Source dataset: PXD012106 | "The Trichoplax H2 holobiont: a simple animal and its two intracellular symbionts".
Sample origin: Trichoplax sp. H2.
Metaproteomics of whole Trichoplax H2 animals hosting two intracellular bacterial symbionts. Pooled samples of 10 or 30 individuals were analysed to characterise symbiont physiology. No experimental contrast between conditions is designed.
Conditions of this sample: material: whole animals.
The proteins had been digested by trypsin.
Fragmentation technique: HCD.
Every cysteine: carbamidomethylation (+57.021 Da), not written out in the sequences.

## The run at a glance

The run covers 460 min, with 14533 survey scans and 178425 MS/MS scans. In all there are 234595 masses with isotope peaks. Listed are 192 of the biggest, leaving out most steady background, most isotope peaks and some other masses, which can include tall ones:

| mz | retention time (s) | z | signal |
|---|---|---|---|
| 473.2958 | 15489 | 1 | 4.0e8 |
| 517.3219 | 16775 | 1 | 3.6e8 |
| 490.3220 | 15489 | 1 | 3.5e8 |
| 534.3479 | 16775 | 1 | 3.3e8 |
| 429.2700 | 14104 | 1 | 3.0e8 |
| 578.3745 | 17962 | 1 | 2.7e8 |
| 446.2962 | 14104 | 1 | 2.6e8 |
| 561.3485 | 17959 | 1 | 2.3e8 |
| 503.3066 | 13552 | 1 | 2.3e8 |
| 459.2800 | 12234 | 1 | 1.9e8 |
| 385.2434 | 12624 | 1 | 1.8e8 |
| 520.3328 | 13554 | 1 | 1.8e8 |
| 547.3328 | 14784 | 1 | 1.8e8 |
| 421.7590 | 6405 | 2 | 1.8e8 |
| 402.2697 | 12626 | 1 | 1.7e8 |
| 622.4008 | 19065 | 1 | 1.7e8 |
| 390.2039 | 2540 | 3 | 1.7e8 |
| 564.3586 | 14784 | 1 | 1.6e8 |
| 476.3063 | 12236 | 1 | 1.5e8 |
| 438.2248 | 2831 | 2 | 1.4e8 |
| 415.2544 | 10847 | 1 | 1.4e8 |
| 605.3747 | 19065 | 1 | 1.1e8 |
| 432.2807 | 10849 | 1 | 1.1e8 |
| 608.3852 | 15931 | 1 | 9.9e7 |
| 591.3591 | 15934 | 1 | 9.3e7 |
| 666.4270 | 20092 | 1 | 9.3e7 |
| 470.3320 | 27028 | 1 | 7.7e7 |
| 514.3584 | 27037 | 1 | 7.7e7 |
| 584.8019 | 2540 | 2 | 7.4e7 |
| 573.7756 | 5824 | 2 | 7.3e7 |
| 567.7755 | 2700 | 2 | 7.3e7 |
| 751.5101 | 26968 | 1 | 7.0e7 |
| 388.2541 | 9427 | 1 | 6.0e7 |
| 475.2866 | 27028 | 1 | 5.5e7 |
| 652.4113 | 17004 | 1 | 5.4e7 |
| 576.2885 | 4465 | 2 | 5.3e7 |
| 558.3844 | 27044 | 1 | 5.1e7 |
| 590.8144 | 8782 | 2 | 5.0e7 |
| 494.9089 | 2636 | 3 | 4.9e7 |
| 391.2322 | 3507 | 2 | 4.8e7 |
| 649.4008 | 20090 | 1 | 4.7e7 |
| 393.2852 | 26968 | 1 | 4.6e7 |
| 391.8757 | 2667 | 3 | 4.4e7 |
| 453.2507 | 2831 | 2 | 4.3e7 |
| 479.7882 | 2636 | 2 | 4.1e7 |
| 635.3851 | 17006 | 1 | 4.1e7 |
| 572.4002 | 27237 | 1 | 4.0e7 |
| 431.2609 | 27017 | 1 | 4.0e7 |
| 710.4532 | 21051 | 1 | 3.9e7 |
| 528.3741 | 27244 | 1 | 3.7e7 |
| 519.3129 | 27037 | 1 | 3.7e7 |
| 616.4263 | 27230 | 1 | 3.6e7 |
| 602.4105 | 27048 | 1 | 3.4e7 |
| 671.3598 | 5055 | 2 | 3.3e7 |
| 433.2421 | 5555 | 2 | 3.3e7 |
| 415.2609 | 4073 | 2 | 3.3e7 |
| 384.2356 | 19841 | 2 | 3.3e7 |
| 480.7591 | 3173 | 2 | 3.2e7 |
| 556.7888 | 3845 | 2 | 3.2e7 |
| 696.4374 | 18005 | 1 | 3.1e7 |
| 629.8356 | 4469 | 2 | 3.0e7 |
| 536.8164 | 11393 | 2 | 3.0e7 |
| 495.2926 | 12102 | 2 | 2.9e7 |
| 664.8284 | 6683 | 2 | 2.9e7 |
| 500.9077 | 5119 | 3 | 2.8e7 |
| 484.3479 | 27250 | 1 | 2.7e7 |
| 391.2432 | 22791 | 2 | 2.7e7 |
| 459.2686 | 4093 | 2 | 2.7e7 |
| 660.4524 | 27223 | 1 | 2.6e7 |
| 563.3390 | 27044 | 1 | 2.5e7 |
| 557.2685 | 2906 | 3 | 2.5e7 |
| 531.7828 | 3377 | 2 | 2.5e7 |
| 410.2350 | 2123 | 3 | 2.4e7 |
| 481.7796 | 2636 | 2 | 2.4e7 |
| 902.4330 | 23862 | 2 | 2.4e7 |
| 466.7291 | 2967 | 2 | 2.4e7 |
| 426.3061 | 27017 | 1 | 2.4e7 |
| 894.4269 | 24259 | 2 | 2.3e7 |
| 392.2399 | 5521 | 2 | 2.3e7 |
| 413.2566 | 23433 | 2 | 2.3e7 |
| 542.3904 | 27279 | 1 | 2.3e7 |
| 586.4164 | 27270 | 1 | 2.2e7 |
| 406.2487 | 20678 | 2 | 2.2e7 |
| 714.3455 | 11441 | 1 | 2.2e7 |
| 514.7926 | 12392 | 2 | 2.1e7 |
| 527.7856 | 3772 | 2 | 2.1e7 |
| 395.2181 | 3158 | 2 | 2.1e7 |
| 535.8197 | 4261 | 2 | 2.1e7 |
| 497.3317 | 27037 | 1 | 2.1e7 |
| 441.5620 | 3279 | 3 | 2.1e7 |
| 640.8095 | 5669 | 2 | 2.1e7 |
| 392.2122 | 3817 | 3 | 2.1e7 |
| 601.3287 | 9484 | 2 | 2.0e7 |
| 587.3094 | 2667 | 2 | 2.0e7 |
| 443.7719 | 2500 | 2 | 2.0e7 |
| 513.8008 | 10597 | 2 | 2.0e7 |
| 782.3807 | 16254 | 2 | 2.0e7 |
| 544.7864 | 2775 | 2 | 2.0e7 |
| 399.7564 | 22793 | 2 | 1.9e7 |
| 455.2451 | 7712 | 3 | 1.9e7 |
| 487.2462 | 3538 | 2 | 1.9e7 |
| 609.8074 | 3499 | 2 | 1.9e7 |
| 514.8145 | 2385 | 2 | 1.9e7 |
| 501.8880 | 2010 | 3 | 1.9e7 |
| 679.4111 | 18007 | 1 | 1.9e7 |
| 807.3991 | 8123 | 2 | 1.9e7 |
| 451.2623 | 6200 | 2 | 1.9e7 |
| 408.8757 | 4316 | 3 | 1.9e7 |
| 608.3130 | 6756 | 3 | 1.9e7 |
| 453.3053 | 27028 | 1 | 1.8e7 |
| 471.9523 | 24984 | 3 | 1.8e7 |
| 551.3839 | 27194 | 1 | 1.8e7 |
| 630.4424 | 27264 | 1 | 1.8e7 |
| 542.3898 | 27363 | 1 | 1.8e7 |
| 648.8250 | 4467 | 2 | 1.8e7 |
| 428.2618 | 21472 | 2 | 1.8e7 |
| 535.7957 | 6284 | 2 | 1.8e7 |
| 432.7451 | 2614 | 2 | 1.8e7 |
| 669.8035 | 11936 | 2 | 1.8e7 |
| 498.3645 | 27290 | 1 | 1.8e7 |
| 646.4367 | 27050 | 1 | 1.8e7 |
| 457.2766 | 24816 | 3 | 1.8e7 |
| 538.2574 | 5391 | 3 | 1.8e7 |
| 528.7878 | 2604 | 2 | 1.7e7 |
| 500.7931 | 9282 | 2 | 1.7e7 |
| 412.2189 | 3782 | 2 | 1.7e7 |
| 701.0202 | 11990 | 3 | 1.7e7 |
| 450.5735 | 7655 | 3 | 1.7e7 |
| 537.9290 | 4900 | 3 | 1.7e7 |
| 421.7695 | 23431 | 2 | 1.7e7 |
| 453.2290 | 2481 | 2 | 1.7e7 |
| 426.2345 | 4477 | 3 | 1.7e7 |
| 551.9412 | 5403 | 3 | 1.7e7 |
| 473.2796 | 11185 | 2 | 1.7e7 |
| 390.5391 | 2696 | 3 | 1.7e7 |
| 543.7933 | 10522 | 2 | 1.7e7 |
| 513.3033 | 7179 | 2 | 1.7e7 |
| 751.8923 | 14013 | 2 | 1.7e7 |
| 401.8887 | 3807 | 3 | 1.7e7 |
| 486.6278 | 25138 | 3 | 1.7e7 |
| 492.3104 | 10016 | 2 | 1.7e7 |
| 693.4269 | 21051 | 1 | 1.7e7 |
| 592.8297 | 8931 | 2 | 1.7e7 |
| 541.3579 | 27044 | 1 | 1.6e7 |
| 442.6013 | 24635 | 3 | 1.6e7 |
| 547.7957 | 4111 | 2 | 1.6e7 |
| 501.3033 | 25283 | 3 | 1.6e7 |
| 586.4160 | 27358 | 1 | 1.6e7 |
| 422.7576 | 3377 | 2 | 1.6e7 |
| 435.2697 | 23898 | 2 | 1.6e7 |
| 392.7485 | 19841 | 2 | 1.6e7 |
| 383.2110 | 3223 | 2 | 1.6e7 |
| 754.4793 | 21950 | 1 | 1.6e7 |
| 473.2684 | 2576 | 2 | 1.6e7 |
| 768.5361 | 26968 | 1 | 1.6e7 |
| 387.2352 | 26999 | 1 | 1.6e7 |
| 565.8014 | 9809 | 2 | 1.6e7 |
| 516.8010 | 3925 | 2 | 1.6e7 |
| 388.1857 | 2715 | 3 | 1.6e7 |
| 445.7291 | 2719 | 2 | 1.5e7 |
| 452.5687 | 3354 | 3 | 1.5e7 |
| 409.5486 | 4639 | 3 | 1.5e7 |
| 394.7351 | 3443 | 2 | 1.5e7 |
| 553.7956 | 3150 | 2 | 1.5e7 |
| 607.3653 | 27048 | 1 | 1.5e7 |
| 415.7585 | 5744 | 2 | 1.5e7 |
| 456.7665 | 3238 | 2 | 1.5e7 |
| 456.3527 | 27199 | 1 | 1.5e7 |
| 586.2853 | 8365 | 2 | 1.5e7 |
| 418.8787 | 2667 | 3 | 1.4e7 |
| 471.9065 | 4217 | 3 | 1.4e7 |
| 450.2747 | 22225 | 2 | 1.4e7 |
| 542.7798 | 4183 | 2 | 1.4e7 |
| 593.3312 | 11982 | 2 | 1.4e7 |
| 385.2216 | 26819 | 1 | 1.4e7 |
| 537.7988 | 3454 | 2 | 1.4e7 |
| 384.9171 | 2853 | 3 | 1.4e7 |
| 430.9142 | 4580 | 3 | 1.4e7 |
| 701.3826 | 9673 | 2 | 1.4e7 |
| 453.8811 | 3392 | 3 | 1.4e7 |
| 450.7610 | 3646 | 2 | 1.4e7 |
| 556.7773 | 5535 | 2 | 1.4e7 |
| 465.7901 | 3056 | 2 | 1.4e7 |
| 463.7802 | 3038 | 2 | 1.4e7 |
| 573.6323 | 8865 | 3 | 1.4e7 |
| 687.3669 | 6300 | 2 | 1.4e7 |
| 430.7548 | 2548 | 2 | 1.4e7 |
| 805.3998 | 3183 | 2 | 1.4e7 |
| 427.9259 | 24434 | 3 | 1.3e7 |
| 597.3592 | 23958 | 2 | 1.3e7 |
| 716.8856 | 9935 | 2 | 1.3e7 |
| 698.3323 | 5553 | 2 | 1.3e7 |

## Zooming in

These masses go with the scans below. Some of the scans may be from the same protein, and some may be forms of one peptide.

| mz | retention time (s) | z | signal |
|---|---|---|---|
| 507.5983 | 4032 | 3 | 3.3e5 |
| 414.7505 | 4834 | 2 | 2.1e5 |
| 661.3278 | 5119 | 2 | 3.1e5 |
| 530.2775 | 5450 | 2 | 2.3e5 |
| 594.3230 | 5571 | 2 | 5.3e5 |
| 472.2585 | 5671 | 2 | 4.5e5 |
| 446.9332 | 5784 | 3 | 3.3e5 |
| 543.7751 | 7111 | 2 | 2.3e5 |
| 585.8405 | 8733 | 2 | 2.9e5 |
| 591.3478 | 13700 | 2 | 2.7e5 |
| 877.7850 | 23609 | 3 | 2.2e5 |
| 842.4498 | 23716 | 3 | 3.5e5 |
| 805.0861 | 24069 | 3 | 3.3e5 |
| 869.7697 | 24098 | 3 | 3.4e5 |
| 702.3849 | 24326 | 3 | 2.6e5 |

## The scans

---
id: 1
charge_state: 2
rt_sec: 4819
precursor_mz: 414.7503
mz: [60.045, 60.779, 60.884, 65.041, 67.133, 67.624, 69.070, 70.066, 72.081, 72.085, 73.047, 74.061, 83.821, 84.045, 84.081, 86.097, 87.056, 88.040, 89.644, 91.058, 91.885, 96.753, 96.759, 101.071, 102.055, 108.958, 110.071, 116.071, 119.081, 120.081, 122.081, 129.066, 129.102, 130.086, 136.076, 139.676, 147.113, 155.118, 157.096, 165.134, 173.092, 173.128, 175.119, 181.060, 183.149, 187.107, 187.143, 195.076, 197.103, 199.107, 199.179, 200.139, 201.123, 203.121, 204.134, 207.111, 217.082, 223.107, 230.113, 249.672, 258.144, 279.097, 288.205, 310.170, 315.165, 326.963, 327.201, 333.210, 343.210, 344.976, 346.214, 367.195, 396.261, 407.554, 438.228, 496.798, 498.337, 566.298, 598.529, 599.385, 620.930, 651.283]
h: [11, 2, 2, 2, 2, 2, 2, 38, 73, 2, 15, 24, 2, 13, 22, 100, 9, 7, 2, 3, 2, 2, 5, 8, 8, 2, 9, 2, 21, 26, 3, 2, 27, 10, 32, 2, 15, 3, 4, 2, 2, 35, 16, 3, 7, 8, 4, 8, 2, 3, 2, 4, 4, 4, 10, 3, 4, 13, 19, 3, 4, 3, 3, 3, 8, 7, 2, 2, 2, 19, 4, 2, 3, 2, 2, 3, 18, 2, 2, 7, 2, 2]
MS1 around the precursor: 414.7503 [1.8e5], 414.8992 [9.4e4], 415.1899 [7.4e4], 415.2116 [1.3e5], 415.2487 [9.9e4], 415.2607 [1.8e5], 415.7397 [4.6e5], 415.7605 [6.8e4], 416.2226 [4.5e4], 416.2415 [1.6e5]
Annotation: [(70.066, "imm P"), (74.061, "a1"), (84.045, "imm Q-NH3"), (86.097, "imm L/I"), (101.071, "imm Q"), (175.119, "y1"), (230.113, "b2"), (249.672, "y4++"), (288.205, "y2"), (498.337, "y4"), (599.385, "y5")]
Peptide call: TQTPLLR - 0.80

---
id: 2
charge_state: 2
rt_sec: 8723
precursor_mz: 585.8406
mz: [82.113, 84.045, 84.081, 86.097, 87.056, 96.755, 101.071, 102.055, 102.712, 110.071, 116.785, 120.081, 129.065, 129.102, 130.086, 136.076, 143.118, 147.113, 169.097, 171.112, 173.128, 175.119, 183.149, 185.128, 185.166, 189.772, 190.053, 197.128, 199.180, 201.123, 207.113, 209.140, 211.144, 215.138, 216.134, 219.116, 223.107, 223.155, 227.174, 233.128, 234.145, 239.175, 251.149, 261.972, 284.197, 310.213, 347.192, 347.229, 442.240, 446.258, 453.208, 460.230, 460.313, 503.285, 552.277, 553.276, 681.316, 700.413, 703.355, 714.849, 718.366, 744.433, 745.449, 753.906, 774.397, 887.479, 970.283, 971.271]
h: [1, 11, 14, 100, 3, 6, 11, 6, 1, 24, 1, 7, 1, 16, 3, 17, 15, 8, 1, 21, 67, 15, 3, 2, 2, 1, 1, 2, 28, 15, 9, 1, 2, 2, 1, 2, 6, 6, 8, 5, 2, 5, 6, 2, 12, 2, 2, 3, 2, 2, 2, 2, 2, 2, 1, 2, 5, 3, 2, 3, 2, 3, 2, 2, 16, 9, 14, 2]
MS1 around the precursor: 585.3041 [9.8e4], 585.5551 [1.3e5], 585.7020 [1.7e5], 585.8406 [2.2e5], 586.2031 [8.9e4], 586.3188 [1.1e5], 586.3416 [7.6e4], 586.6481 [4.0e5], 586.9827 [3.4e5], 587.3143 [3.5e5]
Annotation: [(84.045, "imm E-H2O"), (84.081, "imm K-NH3"), (86.097, "imm L/I"), (101.071, "imm Q"), (102.055, "imm E"), (129.102, "y1-H2O"), (130.086, "y1-NH3"), (143.118, "a2"), (147.113, "y1"), (171.112, "b2"), (284.197, "b3"), (347.192, "y3"), (446.258, "y4"), (703.355, "y6"), (774.397, "y7"), (887.479, "y8")]
Peptide call: VALIAQEVAEK - 0.99

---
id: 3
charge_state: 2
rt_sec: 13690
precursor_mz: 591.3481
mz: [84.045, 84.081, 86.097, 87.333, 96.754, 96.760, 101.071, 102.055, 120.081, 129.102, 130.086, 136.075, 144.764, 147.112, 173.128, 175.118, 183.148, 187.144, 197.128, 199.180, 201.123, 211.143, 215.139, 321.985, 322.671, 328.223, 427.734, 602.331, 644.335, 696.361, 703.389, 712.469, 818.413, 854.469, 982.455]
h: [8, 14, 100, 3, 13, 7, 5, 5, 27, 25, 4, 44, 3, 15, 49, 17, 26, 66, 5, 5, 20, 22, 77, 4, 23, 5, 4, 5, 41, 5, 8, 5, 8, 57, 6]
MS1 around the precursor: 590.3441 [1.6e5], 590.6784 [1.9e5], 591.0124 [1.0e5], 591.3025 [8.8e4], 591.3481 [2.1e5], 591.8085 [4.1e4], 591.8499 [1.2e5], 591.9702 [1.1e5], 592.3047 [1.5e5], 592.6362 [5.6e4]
Annotation: [(84.045, "imm E-H2O"), (86.097, "imm L/I"), (102.055, "imm E"), (175.118, "y1"), (183.148, "int. LP-CO"), (187.144, "a2"), (197.128, "b2-H2O"), (211.143, "int. LP"), (215.139, "b2"), (322.671, "y6++"), (328.223, "b3"), (427.734, "y8++"), (644.335, "y6"), (854.469, "y8")]
Peptide call: TLLPLPVGSER - 0.90

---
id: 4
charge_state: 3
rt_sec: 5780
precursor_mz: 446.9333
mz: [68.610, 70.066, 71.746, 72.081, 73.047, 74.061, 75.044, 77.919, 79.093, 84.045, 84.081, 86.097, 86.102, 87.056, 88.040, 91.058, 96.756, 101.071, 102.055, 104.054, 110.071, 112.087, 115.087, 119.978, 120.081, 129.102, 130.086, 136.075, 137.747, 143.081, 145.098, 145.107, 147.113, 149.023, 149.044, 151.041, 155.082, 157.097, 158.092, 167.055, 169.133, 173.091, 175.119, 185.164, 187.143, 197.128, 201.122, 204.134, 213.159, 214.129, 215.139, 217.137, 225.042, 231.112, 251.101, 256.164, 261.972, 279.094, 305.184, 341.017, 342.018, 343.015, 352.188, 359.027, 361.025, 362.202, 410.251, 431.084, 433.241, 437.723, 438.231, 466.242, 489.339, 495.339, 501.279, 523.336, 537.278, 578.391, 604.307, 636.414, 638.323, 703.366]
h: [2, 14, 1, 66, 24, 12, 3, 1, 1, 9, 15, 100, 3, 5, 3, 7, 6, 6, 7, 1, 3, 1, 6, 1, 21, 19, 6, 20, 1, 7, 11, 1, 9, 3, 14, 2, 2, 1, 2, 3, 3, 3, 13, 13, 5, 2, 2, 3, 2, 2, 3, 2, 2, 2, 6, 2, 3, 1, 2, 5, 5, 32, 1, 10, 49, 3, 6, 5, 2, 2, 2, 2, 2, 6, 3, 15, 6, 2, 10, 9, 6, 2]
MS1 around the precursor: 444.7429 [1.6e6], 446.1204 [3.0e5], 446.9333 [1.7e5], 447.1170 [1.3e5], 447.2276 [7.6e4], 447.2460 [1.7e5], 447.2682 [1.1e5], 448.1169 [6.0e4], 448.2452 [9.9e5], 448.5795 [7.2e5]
Annotation: [(70.066, "imm P"), (72.081, "imm V"), (74.061, "y1++"), (84.081, "imm K-NH3"), (86.097, "imm L/I"), (87.056, "imm N"), (112.087, "imm R-NH3"), (129.102, "y1-H2O"), (130.086, "y1-NH3"), (147.113, "y1"), (173.091, "y4-NH3++"), (204.134, "y2"), (214.129, "b2"), (305.184, "y3"), (352.188, "y8++"), (362.202, "y4"), (410.251, "b4"), (433.241, "y5"), (495.339, "a5"), (523.336, "b5"), (604.307, "y7"), (636.414, "b6"), (703.366, "y8")]
Peptide call: GRPVLLVGNAGTGK - 0.99

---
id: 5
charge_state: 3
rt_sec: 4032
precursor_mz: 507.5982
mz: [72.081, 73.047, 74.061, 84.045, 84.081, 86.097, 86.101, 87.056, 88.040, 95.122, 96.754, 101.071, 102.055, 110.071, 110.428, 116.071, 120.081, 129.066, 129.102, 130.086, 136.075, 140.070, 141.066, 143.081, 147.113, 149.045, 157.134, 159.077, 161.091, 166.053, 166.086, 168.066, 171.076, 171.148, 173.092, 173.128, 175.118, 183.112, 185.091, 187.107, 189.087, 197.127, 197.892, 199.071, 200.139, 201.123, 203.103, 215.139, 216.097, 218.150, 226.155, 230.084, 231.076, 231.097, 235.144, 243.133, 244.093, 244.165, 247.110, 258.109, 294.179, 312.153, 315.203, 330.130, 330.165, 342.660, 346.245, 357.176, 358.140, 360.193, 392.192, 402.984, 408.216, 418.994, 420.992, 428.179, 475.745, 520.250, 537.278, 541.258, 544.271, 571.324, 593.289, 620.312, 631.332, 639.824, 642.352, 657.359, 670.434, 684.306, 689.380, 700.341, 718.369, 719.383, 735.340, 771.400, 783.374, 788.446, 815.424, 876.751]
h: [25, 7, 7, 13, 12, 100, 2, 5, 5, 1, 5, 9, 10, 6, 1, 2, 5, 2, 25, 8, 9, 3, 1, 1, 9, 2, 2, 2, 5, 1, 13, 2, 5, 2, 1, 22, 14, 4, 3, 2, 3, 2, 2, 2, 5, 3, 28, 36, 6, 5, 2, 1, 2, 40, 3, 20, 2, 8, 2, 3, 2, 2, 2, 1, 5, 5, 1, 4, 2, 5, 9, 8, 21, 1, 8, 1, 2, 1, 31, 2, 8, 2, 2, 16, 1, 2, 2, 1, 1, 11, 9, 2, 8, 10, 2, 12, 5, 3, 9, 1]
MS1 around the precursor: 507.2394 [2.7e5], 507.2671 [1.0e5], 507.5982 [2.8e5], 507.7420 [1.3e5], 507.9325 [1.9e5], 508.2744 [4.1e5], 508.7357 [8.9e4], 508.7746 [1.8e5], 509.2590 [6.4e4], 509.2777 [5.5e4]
Annotation: [(72.081, "imm V"), (74.061, "y1++"), (84.045, "imm E-H2O"), (84.081, "imm K-NH3"), (86.097, "imm L/I"), (88.040, "imm D"), (101.071, "imm Q"), (102.055, "imm E"), (129.102, "y1-H2O"), (130.086, "y1-NH3"), (147.113, "y1"), (200.139, "y2-H2O"), (201.123, "y2-NH3"), (215.139, "a2"), (218.150, "y2"), (243.133, "b2"), (312.153, "b3-H2O"), (330.130, "int. VDD"), (330.165, "b3"), (346.245, "y3"), (537.278, "y10-NH3++"), (639.824, "y12++"), (689.380, "y6"), (788.446, "y7")]
Peptide call: LESTSSQVDDLKAK - 0.99

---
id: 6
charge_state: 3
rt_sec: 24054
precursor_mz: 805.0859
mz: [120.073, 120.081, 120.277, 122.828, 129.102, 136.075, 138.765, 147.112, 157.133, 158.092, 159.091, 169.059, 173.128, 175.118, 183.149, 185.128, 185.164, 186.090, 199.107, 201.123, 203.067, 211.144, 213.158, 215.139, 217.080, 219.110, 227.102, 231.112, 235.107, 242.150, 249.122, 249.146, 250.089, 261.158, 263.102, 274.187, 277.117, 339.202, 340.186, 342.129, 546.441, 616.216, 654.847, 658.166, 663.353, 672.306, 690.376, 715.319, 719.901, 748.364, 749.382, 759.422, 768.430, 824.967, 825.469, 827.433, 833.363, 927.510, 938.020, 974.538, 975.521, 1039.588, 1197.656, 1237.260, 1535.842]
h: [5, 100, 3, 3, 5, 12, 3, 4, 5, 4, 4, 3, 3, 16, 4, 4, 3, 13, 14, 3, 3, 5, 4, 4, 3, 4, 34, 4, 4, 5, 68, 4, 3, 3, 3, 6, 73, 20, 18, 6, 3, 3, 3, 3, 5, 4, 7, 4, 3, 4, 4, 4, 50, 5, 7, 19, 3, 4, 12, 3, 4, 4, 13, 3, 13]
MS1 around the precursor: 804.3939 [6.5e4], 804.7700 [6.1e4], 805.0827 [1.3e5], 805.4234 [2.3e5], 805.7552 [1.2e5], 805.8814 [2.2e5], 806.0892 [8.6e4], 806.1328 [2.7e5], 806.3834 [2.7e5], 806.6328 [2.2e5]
Annotation: [(120.081, "imm F"), (157.133, "int. AL-CO"), (158.092, "y1-NH3"), (175.118, "y1"), (183.149, "int. LP-CO"), (185.128, "int. AL"), (185.164, "int. LV-CO"), (199.107, "int. PE-CO"), (211.144, "int. LP"), (213.158, "int. LV"), (215.139, "int. TI"), (227.102, "int. PE"), (235.107, "int. FD-CO"), (242.150, "int. LQ"), (249.122, "a2"), (263.102, "int. FD"), (277.117, "b2"), (339.202, "int. PLQ"), (340.186, "int. PEL"), (342.129, "int. DPE"), (654.847, "y12-NH3++"), (663.353, "y12++"), (690.376, "y6"), (719.901, "y13++"), (759.422, "y14-H2O++"), (768.430, "y14++"), (824.967, "y15++"), (825.469, "y15++ iso1"), (827.433, "y7"), (938.020, "y17++"), (1039.588, "y9"), (1197.656, "y11"), (1535.842, "y14")]
Peptide call: FEFDPELPLQSALVHTAETIR - 0.99

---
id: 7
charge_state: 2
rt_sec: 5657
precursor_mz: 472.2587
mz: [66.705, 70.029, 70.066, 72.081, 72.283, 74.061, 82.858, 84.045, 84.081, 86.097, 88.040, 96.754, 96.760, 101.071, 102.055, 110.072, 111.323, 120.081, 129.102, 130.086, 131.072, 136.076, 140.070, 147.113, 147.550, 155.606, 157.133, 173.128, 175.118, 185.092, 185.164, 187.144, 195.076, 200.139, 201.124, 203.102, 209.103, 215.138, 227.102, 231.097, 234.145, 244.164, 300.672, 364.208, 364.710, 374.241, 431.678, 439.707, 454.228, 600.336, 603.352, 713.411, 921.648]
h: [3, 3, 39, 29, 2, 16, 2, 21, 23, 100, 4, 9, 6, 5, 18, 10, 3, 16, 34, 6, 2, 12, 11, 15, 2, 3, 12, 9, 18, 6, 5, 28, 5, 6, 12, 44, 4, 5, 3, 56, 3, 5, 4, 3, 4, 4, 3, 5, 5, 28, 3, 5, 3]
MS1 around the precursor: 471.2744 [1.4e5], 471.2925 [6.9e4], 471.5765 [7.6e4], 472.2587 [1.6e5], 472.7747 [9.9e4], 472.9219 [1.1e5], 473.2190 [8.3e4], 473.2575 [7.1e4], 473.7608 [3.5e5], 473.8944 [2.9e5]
Annotation: [(70.066, "imm P"), (74.061, "a1"), (84.045, "imm E-H2O"), (84.081, "imm K-NH3"), (86.097, "imm L/I"), (102.055, "imm E"), (129.102, "y1-H2O"), (130.086, "y1-NH3"), (147.113, "y1"), (203.102, "a2"), (227.102, "int. PE"), (231.097, "b2"), (300.672, "y5++"), (374.241, "y3"), (454.228, "int. LPEN"), (600.336, "y5"), (713.411, "y6")]
Peptide call: TELPENLK - 0.95

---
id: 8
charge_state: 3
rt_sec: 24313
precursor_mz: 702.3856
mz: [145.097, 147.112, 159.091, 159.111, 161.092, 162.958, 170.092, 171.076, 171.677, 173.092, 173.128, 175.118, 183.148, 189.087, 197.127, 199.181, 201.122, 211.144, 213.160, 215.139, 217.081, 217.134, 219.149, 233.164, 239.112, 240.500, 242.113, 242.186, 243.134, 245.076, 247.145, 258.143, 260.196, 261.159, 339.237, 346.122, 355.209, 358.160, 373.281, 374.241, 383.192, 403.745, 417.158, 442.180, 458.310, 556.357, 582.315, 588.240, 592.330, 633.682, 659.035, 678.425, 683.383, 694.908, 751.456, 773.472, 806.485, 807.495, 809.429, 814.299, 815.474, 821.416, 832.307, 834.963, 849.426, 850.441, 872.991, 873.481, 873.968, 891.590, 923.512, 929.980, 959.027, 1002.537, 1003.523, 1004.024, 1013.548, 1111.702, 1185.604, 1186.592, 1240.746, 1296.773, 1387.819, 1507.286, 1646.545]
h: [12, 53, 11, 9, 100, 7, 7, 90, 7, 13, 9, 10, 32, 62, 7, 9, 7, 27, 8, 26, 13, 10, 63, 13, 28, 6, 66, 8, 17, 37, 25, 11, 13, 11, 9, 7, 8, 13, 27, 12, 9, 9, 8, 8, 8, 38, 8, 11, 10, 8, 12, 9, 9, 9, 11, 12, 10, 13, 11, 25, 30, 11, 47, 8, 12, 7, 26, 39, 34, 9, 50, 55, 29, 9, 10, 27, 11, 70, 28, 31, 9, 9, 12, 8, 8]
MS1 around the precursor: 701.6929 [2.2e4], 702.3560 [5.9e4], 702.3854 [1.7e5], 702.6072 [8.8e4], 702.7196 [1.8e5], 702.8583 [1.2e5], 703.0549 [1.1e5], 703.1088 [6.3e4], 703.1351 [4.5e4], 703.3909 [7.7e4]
Annotation: [(145.097, "int. AT-CO"), (147.112, "y1"), (161.092, "a2"), (171.076, "b2-H2O"), (173.092, "int. AT"), (183.148, "int. PL-CO"), (189.087, "b2"), (197.127, "int. TI-H2O"), (211.144, "int. PL"), (215.139, "int. TI"), (217.081, "int. TD"), (233.164, "int. LF-CO"), (242.113, "b3-H2O"), (242.186, "y2-H2O"), (243.134, "int. EL"), (245.076, "int. DE"), (260.196, "y2"), (261.159, "int. LF"), (339.237, "int. PLK"), (346.122, "int. TDE"), (358.160, "int. DEL"), (373.281, "y3"), (417.158, "int. ATDE"), (556.357, "y10++"), (773.472, "y7"), (809.429, "b15++"), (815.474, "y14++"), (872.991, "y15++"), (923.512, "y16++"), (959.027, "y17++"), (1002.537, "y18++"), (1111.702, "y10"), (1240.746, "y11"), (1387.819, "y12")]
Peptide call: TSATDELFEPLKATIDLLK - 0.99

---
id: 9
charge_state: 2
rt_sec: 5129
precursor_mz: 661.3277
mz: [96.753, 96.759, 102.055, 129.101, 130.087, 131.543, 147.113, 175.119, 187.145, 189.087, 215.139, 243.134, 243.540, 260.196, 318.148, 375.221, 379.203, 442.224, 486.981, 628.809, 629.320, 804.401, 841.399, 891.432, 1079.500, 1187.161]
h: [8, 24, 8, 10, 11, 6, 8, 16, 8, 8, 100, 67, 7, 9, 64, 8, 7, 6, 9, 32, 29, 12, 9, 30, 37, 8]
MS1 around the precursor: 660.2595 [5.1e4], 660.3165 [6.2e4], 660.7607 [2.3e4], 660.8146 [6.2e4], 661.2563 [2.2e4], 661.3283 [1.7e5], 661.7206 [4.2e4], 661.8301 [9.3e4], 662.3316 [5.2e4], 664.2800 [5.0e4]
Annotation: [(102.055, "imm E"), (129.101, "y1-H2O"), (130.087, "y1-NH3"), (147.113, "y1"), (189.087, "int. ST"), (215.139, "a2"), (243.134, "b2"), (260.196, "y2"), (375.221, "y3"), (804.401, "y7"), (891.432, "y8")]
Peptide call: LESTSSQVDDLK - 0.99

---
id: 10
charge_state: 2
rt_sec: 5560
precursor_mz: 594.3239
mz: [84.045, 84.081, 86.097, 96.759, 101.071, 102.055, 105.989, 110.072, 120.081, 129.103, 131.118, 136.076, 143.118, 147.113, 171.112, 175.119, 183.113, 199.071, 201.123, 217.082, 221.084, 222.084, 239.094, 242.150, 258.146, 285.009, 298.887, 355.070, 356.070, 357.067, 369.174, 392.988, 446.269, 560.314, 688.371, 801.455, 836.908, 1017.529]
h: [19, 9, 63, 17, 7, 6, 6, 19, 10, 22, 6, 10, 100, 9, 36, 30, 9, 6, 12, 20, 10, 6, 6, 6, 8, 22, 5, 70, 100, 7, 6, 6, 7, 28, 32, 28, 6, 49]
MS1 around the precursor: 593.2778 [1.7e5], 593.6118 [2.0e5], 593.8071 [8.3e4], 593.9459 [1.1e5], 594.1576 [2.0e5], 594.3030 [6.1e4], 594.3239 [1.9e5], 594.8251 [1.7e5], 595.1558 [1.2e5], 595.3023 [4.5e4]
Annotation: [(84.045, "imm E-H2O"), (86.097, "imm L/I"), (101.071, "imm Q"), (102.055, "imm E"), (143.118, "a2"), (171.112, "b2"), (175.119, "y1"), (199.071, "int. SE-H2O"), (217.082, "int. SE"), (242.150, "int. LQ"), (258.146, "b3"), (369.174, "b4-H2O"), (446.269, "y4"), (560.314, "y5"), (688.371, "y6"), (801.455, "y7"), (1017.529, "y9")]
Peptide call: AVSELQNSAIR - 0.99

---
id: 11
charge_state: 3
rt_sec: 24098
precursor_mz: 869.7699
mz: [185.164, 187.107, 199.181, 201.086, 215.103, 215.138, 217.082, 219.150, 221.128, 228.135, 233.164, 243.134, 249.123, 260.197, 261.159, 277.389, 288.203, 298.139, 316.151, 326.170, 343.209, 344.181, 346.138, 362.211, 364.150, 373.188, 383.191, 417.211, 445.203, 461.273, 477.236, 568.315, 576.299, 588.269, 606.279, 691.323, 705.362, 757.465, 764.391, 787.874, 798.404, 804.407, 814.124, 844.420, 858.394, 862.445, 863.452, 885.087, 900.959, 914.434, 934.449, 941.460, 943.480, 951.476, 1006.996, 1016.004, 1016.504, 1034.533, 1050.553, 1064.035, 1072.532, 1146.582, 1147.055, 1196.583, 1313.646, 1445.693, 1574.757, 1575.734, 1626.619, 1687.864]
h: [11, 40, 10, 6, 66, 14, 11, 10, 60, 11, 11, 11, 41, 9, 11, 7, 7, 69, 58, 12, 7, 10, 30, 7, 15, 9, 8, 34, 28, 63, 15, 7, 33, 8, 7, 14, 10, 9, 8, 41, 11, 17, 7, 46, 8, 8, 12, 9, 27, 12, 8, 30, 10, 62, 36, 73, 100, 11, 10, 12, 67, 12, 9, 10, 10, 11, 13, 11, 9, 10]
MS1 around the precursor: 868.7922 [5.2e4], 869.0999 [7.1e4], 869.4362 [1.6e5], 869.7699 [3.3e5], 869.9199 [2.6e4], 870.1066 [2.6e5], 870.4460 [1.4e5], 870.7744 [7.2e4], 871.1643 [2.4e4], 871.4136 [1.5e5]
Annotation: [(187.107, "a2"), (215.103, "b2"), (215.138, "int. TL"), (217.082, "int. DT"), (221.128, "int. TF-CO"), (228.135, "int. IN"), (233.164, "int. FL-CO"), (243.134, "int. LE"), (249.123, "int. TF"), (260.197, "y2"), (261.159, "int. FL"), (298.139, "b3-H2O"), (316.151, "b3"), (326.170, "int. LET-H2O"), (344.181, "int. LET"), (346.138, "int. DTF-H2O"), (364.150, "int. DTF"), (445.203, "b4-H2O"), (461.273, "y4"), (477.236, "int. DTFL"), (576.299, "b5"), (691.323, "y6"), (764.391, "y19+++"), (787.874, "y13++"), (804.407, "y7"), (844.420, "y14++"), (900.959, "y15++"), (941.460, "y8"), (951.476, "y16++"), (1006.996, "b17-H2O++"), (1016.004, "b17++"), (1016.504, "b17++ iso1"), (1064.035, "y18-NH3++"), (1072.532, "y18++"), (1146.582, "b10"), (1196.583, "y20++"), (1313.646, "y11"), (1574.757, "y13")]
Peptide call: VDTFLETLINFDKEHIDDSNLK as its M+1 isotope - 0.99

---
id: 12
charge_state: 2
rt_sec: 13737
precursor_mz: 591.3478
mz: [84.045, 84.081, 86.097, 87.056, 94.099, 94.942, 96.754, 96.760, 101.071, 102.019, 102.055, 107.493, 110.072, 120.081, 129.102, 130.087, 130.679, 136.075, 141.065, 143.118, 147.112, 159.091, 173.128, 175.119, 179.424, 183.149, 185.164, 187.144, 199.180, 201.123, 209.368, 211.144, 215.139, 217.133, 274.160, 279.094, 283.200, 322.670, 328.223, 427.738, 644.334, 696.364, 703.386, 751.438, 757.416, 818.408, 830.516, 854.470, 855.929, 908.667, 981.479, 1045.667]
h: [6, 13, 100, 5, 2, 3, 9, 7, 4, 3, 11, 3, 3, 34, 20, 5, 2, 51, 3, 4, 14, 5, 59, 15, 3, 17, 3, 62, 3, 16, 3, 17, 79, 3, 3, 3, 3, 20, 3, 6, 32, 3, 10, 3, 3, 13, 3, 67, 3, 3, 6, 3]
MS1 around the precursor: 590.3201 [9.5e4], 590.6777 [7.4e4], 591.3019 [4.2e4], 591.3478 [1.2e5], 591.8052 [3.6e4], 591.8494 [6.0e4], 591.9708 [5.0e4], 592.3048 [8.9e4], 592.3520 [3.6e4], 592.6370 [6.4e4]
The same precursor as scan 3. Recurring here: scan 3's b2, b3, y1, y6, y6++, y8 and y8++.
Annotation: [(84.045, "imm E-H2O"), (86.097, "imm L/I"), (102.055, "imm E"), (175.119, "y1"), (183.149, "int. LP-CO"), (187.144, "a2"), (211.144, "int. LP"), (215.139, "b2"), (322.670, "y6++"), (328.223, "b3"), (427.738, "y8++"), (644.334, "y6"), (757.416, "y7"), (854.470, "y8")]
Peptide call: TLLPLPVGSER - 0.99

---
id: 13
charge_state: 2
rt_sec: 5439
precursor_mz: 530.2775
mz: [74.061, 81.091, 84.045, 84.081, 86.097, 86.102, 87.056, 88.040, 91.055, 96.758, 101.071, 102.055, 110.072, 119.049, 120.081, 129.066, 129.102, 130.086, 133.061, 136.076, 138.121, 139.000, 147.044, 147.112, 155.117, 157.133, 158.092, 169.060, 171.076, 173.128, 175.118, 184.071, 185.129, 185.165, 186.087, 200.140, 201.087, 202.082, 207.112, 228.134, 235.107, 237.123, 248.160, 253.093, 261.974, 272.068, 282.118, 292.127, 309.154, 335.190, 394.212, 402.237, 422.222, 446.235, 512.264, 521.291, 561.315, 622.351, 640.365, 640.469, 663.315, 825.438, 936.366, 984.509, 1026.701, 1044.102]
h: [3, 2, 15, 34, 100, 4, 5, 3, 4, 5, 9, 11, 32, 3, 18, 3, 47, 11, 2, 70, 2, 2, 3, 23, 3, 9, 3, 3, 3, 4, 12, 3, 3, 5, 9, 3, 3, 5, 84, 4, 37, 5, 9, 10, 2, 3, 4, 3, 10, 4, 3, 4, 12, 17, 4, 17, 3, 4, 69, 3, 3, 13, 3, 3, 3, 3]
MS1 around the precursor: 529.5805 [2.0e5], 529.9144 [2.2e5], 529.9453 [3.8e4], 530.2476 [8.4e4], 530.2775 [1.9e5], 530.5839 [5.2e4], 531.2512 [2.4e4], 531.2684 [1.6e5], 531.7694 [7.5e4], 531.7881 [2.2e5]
Annotation: [(84.045, "imm E-H2O"), (84.081, "imm K-NH3"), (101.071, "imm Q"), (102.055, "imm E"), (120.081, "imm F"), (129.102, "y1-H2O"), (130.086, "y1-NH3"), (147.112, "y1"), (207.112, "a2"), (235.107, "b2"), (292.127, "b3"), (622.351, "y6-H2O"), (640.365, "y6"), (825.438, "y8")]
Peptide call: SFGQPPEAVK - 0.90

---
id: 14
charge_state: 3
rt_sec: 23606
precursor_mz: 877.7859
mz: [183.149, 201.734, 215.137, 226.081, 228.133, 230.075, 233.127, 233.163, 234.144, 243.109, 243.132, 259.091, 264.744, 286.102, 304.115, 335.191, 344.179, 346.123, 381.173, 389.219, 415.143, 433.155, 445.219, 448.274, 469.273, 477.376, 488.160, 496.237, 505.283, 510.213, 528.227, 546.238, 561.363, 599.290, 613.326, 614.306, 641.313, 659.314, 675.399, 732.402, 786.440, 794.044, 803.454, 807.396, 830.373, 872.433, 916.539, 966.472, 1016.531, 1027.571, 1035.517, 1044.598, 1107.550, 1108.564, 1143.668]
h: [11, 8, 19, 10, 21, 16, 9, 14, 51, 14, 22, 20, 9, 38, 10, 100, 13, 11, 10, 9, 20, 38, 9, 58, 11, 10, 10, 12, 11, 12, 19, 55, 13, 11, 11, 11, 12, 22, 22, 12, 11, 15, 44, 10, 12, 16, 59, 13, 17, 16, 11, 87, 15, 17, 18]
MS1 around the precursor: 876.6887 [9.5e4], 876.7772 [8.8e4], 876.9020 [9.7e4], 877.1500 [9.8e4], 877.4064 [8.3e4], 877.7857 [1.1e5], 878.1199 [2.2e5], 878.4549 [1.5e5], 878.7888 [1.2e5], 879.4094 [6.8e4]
Annotation: [(215.137, "int. TL"), (228.133, "int. QV"), (230.075, "int. DN"), (234.144, "y2"), (243.109, "int. NQ"), (243.132, "int. EL"), (259.091, "int. EE"), (286.102, "b3-H2O"), (304.115, "b3"), (335.191, "y3"), (344.179, "int. IET"), (346.123, "int. SEE"), (415.143, "b4-H2O"), (433.155, "b4"), (448.274, "y4"), (469.273, "int. QVQL"), (528.227, "b5-H2O"), (546.238, "b5"), (561.363, "y5"), (641.313, "b6-H2O"), (659.314, "b6"), (675.399, "y6"), (786.440, "y7-NH3"), (803.454, "y7"), (916.539, "y8"), (1027.571, "y9-NH3"), (1044.598, "y9"), (1143.668, "y10")]
Peptide call: SSEELIETLEDNQVQLQNLITSK - 0.99

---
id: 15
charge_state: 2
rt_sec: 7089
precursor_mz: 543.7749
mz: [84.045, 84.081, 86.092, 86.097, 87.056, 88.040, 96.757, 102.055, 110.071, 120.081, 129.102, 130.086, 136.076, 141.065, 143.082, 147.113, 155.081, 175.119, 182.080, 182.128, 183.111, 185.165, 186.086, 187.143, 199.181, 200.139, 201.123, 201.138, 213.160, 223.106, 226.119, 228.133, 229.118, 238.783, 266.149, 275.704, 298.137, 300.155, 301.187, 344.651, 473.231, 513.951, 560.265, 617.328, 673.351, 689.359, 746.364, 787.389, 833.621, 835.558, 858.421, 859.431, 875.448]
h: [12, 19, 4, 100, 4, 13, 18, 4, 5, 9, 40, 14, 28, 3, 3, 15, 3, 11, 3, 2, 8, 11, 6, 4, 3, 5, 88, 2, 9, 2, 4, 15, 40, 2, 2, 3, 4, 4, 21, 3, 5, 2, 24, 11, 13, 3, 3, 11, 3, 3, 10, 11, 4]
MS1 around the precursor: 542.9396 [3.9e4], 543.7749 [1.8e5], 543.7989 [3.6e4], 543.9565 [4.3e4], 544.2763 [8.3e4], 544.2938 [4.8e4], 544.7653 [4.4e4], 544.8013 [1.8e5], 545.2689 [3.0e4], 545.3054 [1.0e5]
Annotation: [(84.081, "imm K-NH3"), (86.097, "imm L/I"), (87.056, "imm N"), (88.040, "a1"), (129.102, "y1-H2O"), (130.086, "y1-NH3"), (147.113, "y1"), (155.081, "int. GP"), (186.086, "int. AN"), (200.139, "int. NL-CO"), (201.123, "a2"), (228.133, "int. NL"), (229.118, "b2"), (300.155, "b3"), (301.187, "y3"), (473.231, "y5"), (560.265, "y6"), (673.351, "y7"), (787.389, "y8"), (858.421, "y9"), (859.431, "y9 iso1")]
Peptide call: DLANLSGDGPK - 0.99

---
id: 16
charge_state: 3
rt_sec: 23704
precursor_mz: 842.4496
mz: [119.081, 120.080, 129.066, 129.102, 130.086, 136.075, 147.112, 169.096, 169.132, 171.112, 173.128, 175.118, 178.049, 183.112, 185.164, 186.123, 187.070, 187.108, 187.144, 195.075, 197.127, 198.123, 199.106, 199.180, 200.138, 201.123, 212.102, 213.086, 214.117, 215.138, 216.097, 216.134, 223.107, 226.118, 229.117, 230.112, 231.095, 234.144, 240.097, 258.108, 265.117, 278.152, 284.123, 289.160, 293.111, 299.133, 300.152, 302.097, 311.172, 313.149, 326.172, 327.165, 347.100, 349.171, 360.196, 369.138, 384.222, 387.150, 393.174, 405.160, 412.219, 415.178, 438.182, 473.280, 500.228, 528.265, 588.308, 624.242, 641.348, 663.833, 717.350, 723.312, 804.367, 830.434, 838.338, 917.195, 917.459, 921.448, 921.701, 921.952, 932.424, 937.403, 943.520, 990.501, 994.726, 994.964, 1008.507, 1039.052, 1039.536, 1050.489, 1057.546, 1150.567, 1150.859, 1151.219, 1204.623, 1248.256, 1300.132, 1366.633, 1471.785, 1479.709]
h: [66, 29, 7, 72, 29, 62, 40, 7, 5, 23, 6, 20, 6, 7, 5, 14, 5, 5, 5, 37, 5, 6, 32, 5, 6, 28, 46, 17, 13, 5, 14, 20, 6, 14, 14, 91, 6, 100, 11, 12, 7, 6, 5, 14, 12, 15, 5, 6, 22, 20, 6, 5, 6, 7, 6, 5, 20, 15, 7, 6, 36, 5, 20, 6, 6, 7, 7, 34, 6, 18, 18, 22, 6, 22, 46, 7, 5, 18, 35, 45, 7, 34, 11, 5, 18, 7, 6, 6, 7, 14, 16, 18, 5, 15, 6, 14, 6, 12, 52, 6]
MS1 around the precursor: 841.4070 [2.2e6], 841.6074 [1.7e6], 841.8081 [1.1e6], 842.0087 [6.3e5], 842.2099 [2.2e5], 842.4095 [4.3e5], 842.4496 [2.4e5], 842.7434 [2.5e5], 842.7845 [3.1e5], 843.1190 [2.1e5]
Annotation: [(120.080, "imm F"), (171.112, "a2"), (175.118, "y1"), (199.106, "b2"), (313.149, "b3"), (360.196, "y3"), (384.222, "a4"), (412.219, "b4"), (473.280, "y4"), (588.308, "y5"), (717.350, "y6"), (830.434, "y7"), (943.520, "y8"), (1039.536, "y9-H2O"), (1057.546, "y9"), (1204.623, "y10"), (1471.785, "y13")]
Peptide call: TPNVVEATNKPGLFNLLEDIQGR - 0.99

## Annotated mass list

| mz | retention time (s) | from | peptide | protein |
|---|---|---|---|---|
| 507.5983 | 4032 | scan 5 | LESTSSQVDDLKAK | AAA+ ATPase domain-containing protein (B3RPT9) |
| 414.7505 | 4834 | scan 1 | TQTPLLR (uncertain) | AAA+ ATPase domain-containing protein (B3RPT9), if the peptide is right |
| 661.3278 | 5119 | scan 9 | LESTSSQVDDLK | AAA+ ATPase domain-containing protein (B3RPT9) |
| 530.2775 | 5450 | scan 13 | SFGQPPEAVK | AAA+ ATPase domain-containing protein (B3RPT9) |
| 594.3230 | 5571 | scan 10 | AVSELQNSAIR | AAA+ ATPase domain-containing protein (B3RPT9) |
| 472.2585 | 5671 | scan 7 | TELPENLK | AAA+ ATPase domain-containing protein (B3RPT9) |
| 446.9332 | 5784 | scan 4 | GRPVLLVGNAGTGK | AAA+ ATPase domain-containing protein (B3RPT9) |
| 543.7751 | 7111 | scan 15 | DLANLSGDGPK | AAA+ ATPase domain-containing protein (B3RPT9) |
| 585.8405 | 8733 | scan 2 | VALIAQEVAEK | AAA+ ATPase domain-containing protein (B3RPT9) |
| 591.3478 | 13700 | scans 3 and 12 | TLLPLPVGSER | AAA+ ATPase domain-containing protein (B3RPT9) |
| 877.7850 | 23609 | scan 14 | SSEELIETLEDNQVQLQNLITSK | AAA+ ATPase domain-containing protein (B3RPT9) |
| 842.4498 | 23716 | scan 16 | TPNVVEATNKPGLFNLLEDIQGR | AAA+ ATPase domain-containing protein (B3RPT9) |
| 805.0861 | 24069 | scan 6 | FEFDPELPLQSALVHTAETIR | AAA+ ATPase domain-containing protein (B3RPT9) |
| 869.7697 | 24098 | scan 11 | VDTFLETLINFDKEHIDDSNLK as its M+1 isotope | AAA+ ATPase domain-containing protein (B3RPT9) |
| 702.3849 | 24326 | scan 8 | TSATDELFEPLKATIDLLK | AAA+ ATPase domain-containing protein (B3RPT9) |

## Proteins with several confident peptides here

- Scans 2, 3, 4, 5, 6, 7, 8, 9, 10, 11, 12, 13, 14, 15 and 16: 14 peptides of AAA+ ATPase domain-containing protein (TRIADDRAFT_20411, B3RPT9, Trichoplax adhaerens). These scans cover residues 163-173, 1139-1157, 1352-1362, 1444-1466, 1540-1562, 1960-1967, 2192-2202, 2419-2439, 2451-2464, 3054-3067, 3110-3120, 3155-3164 and 3196-3217 of its 4464 residues. Scan 1 may belong here too.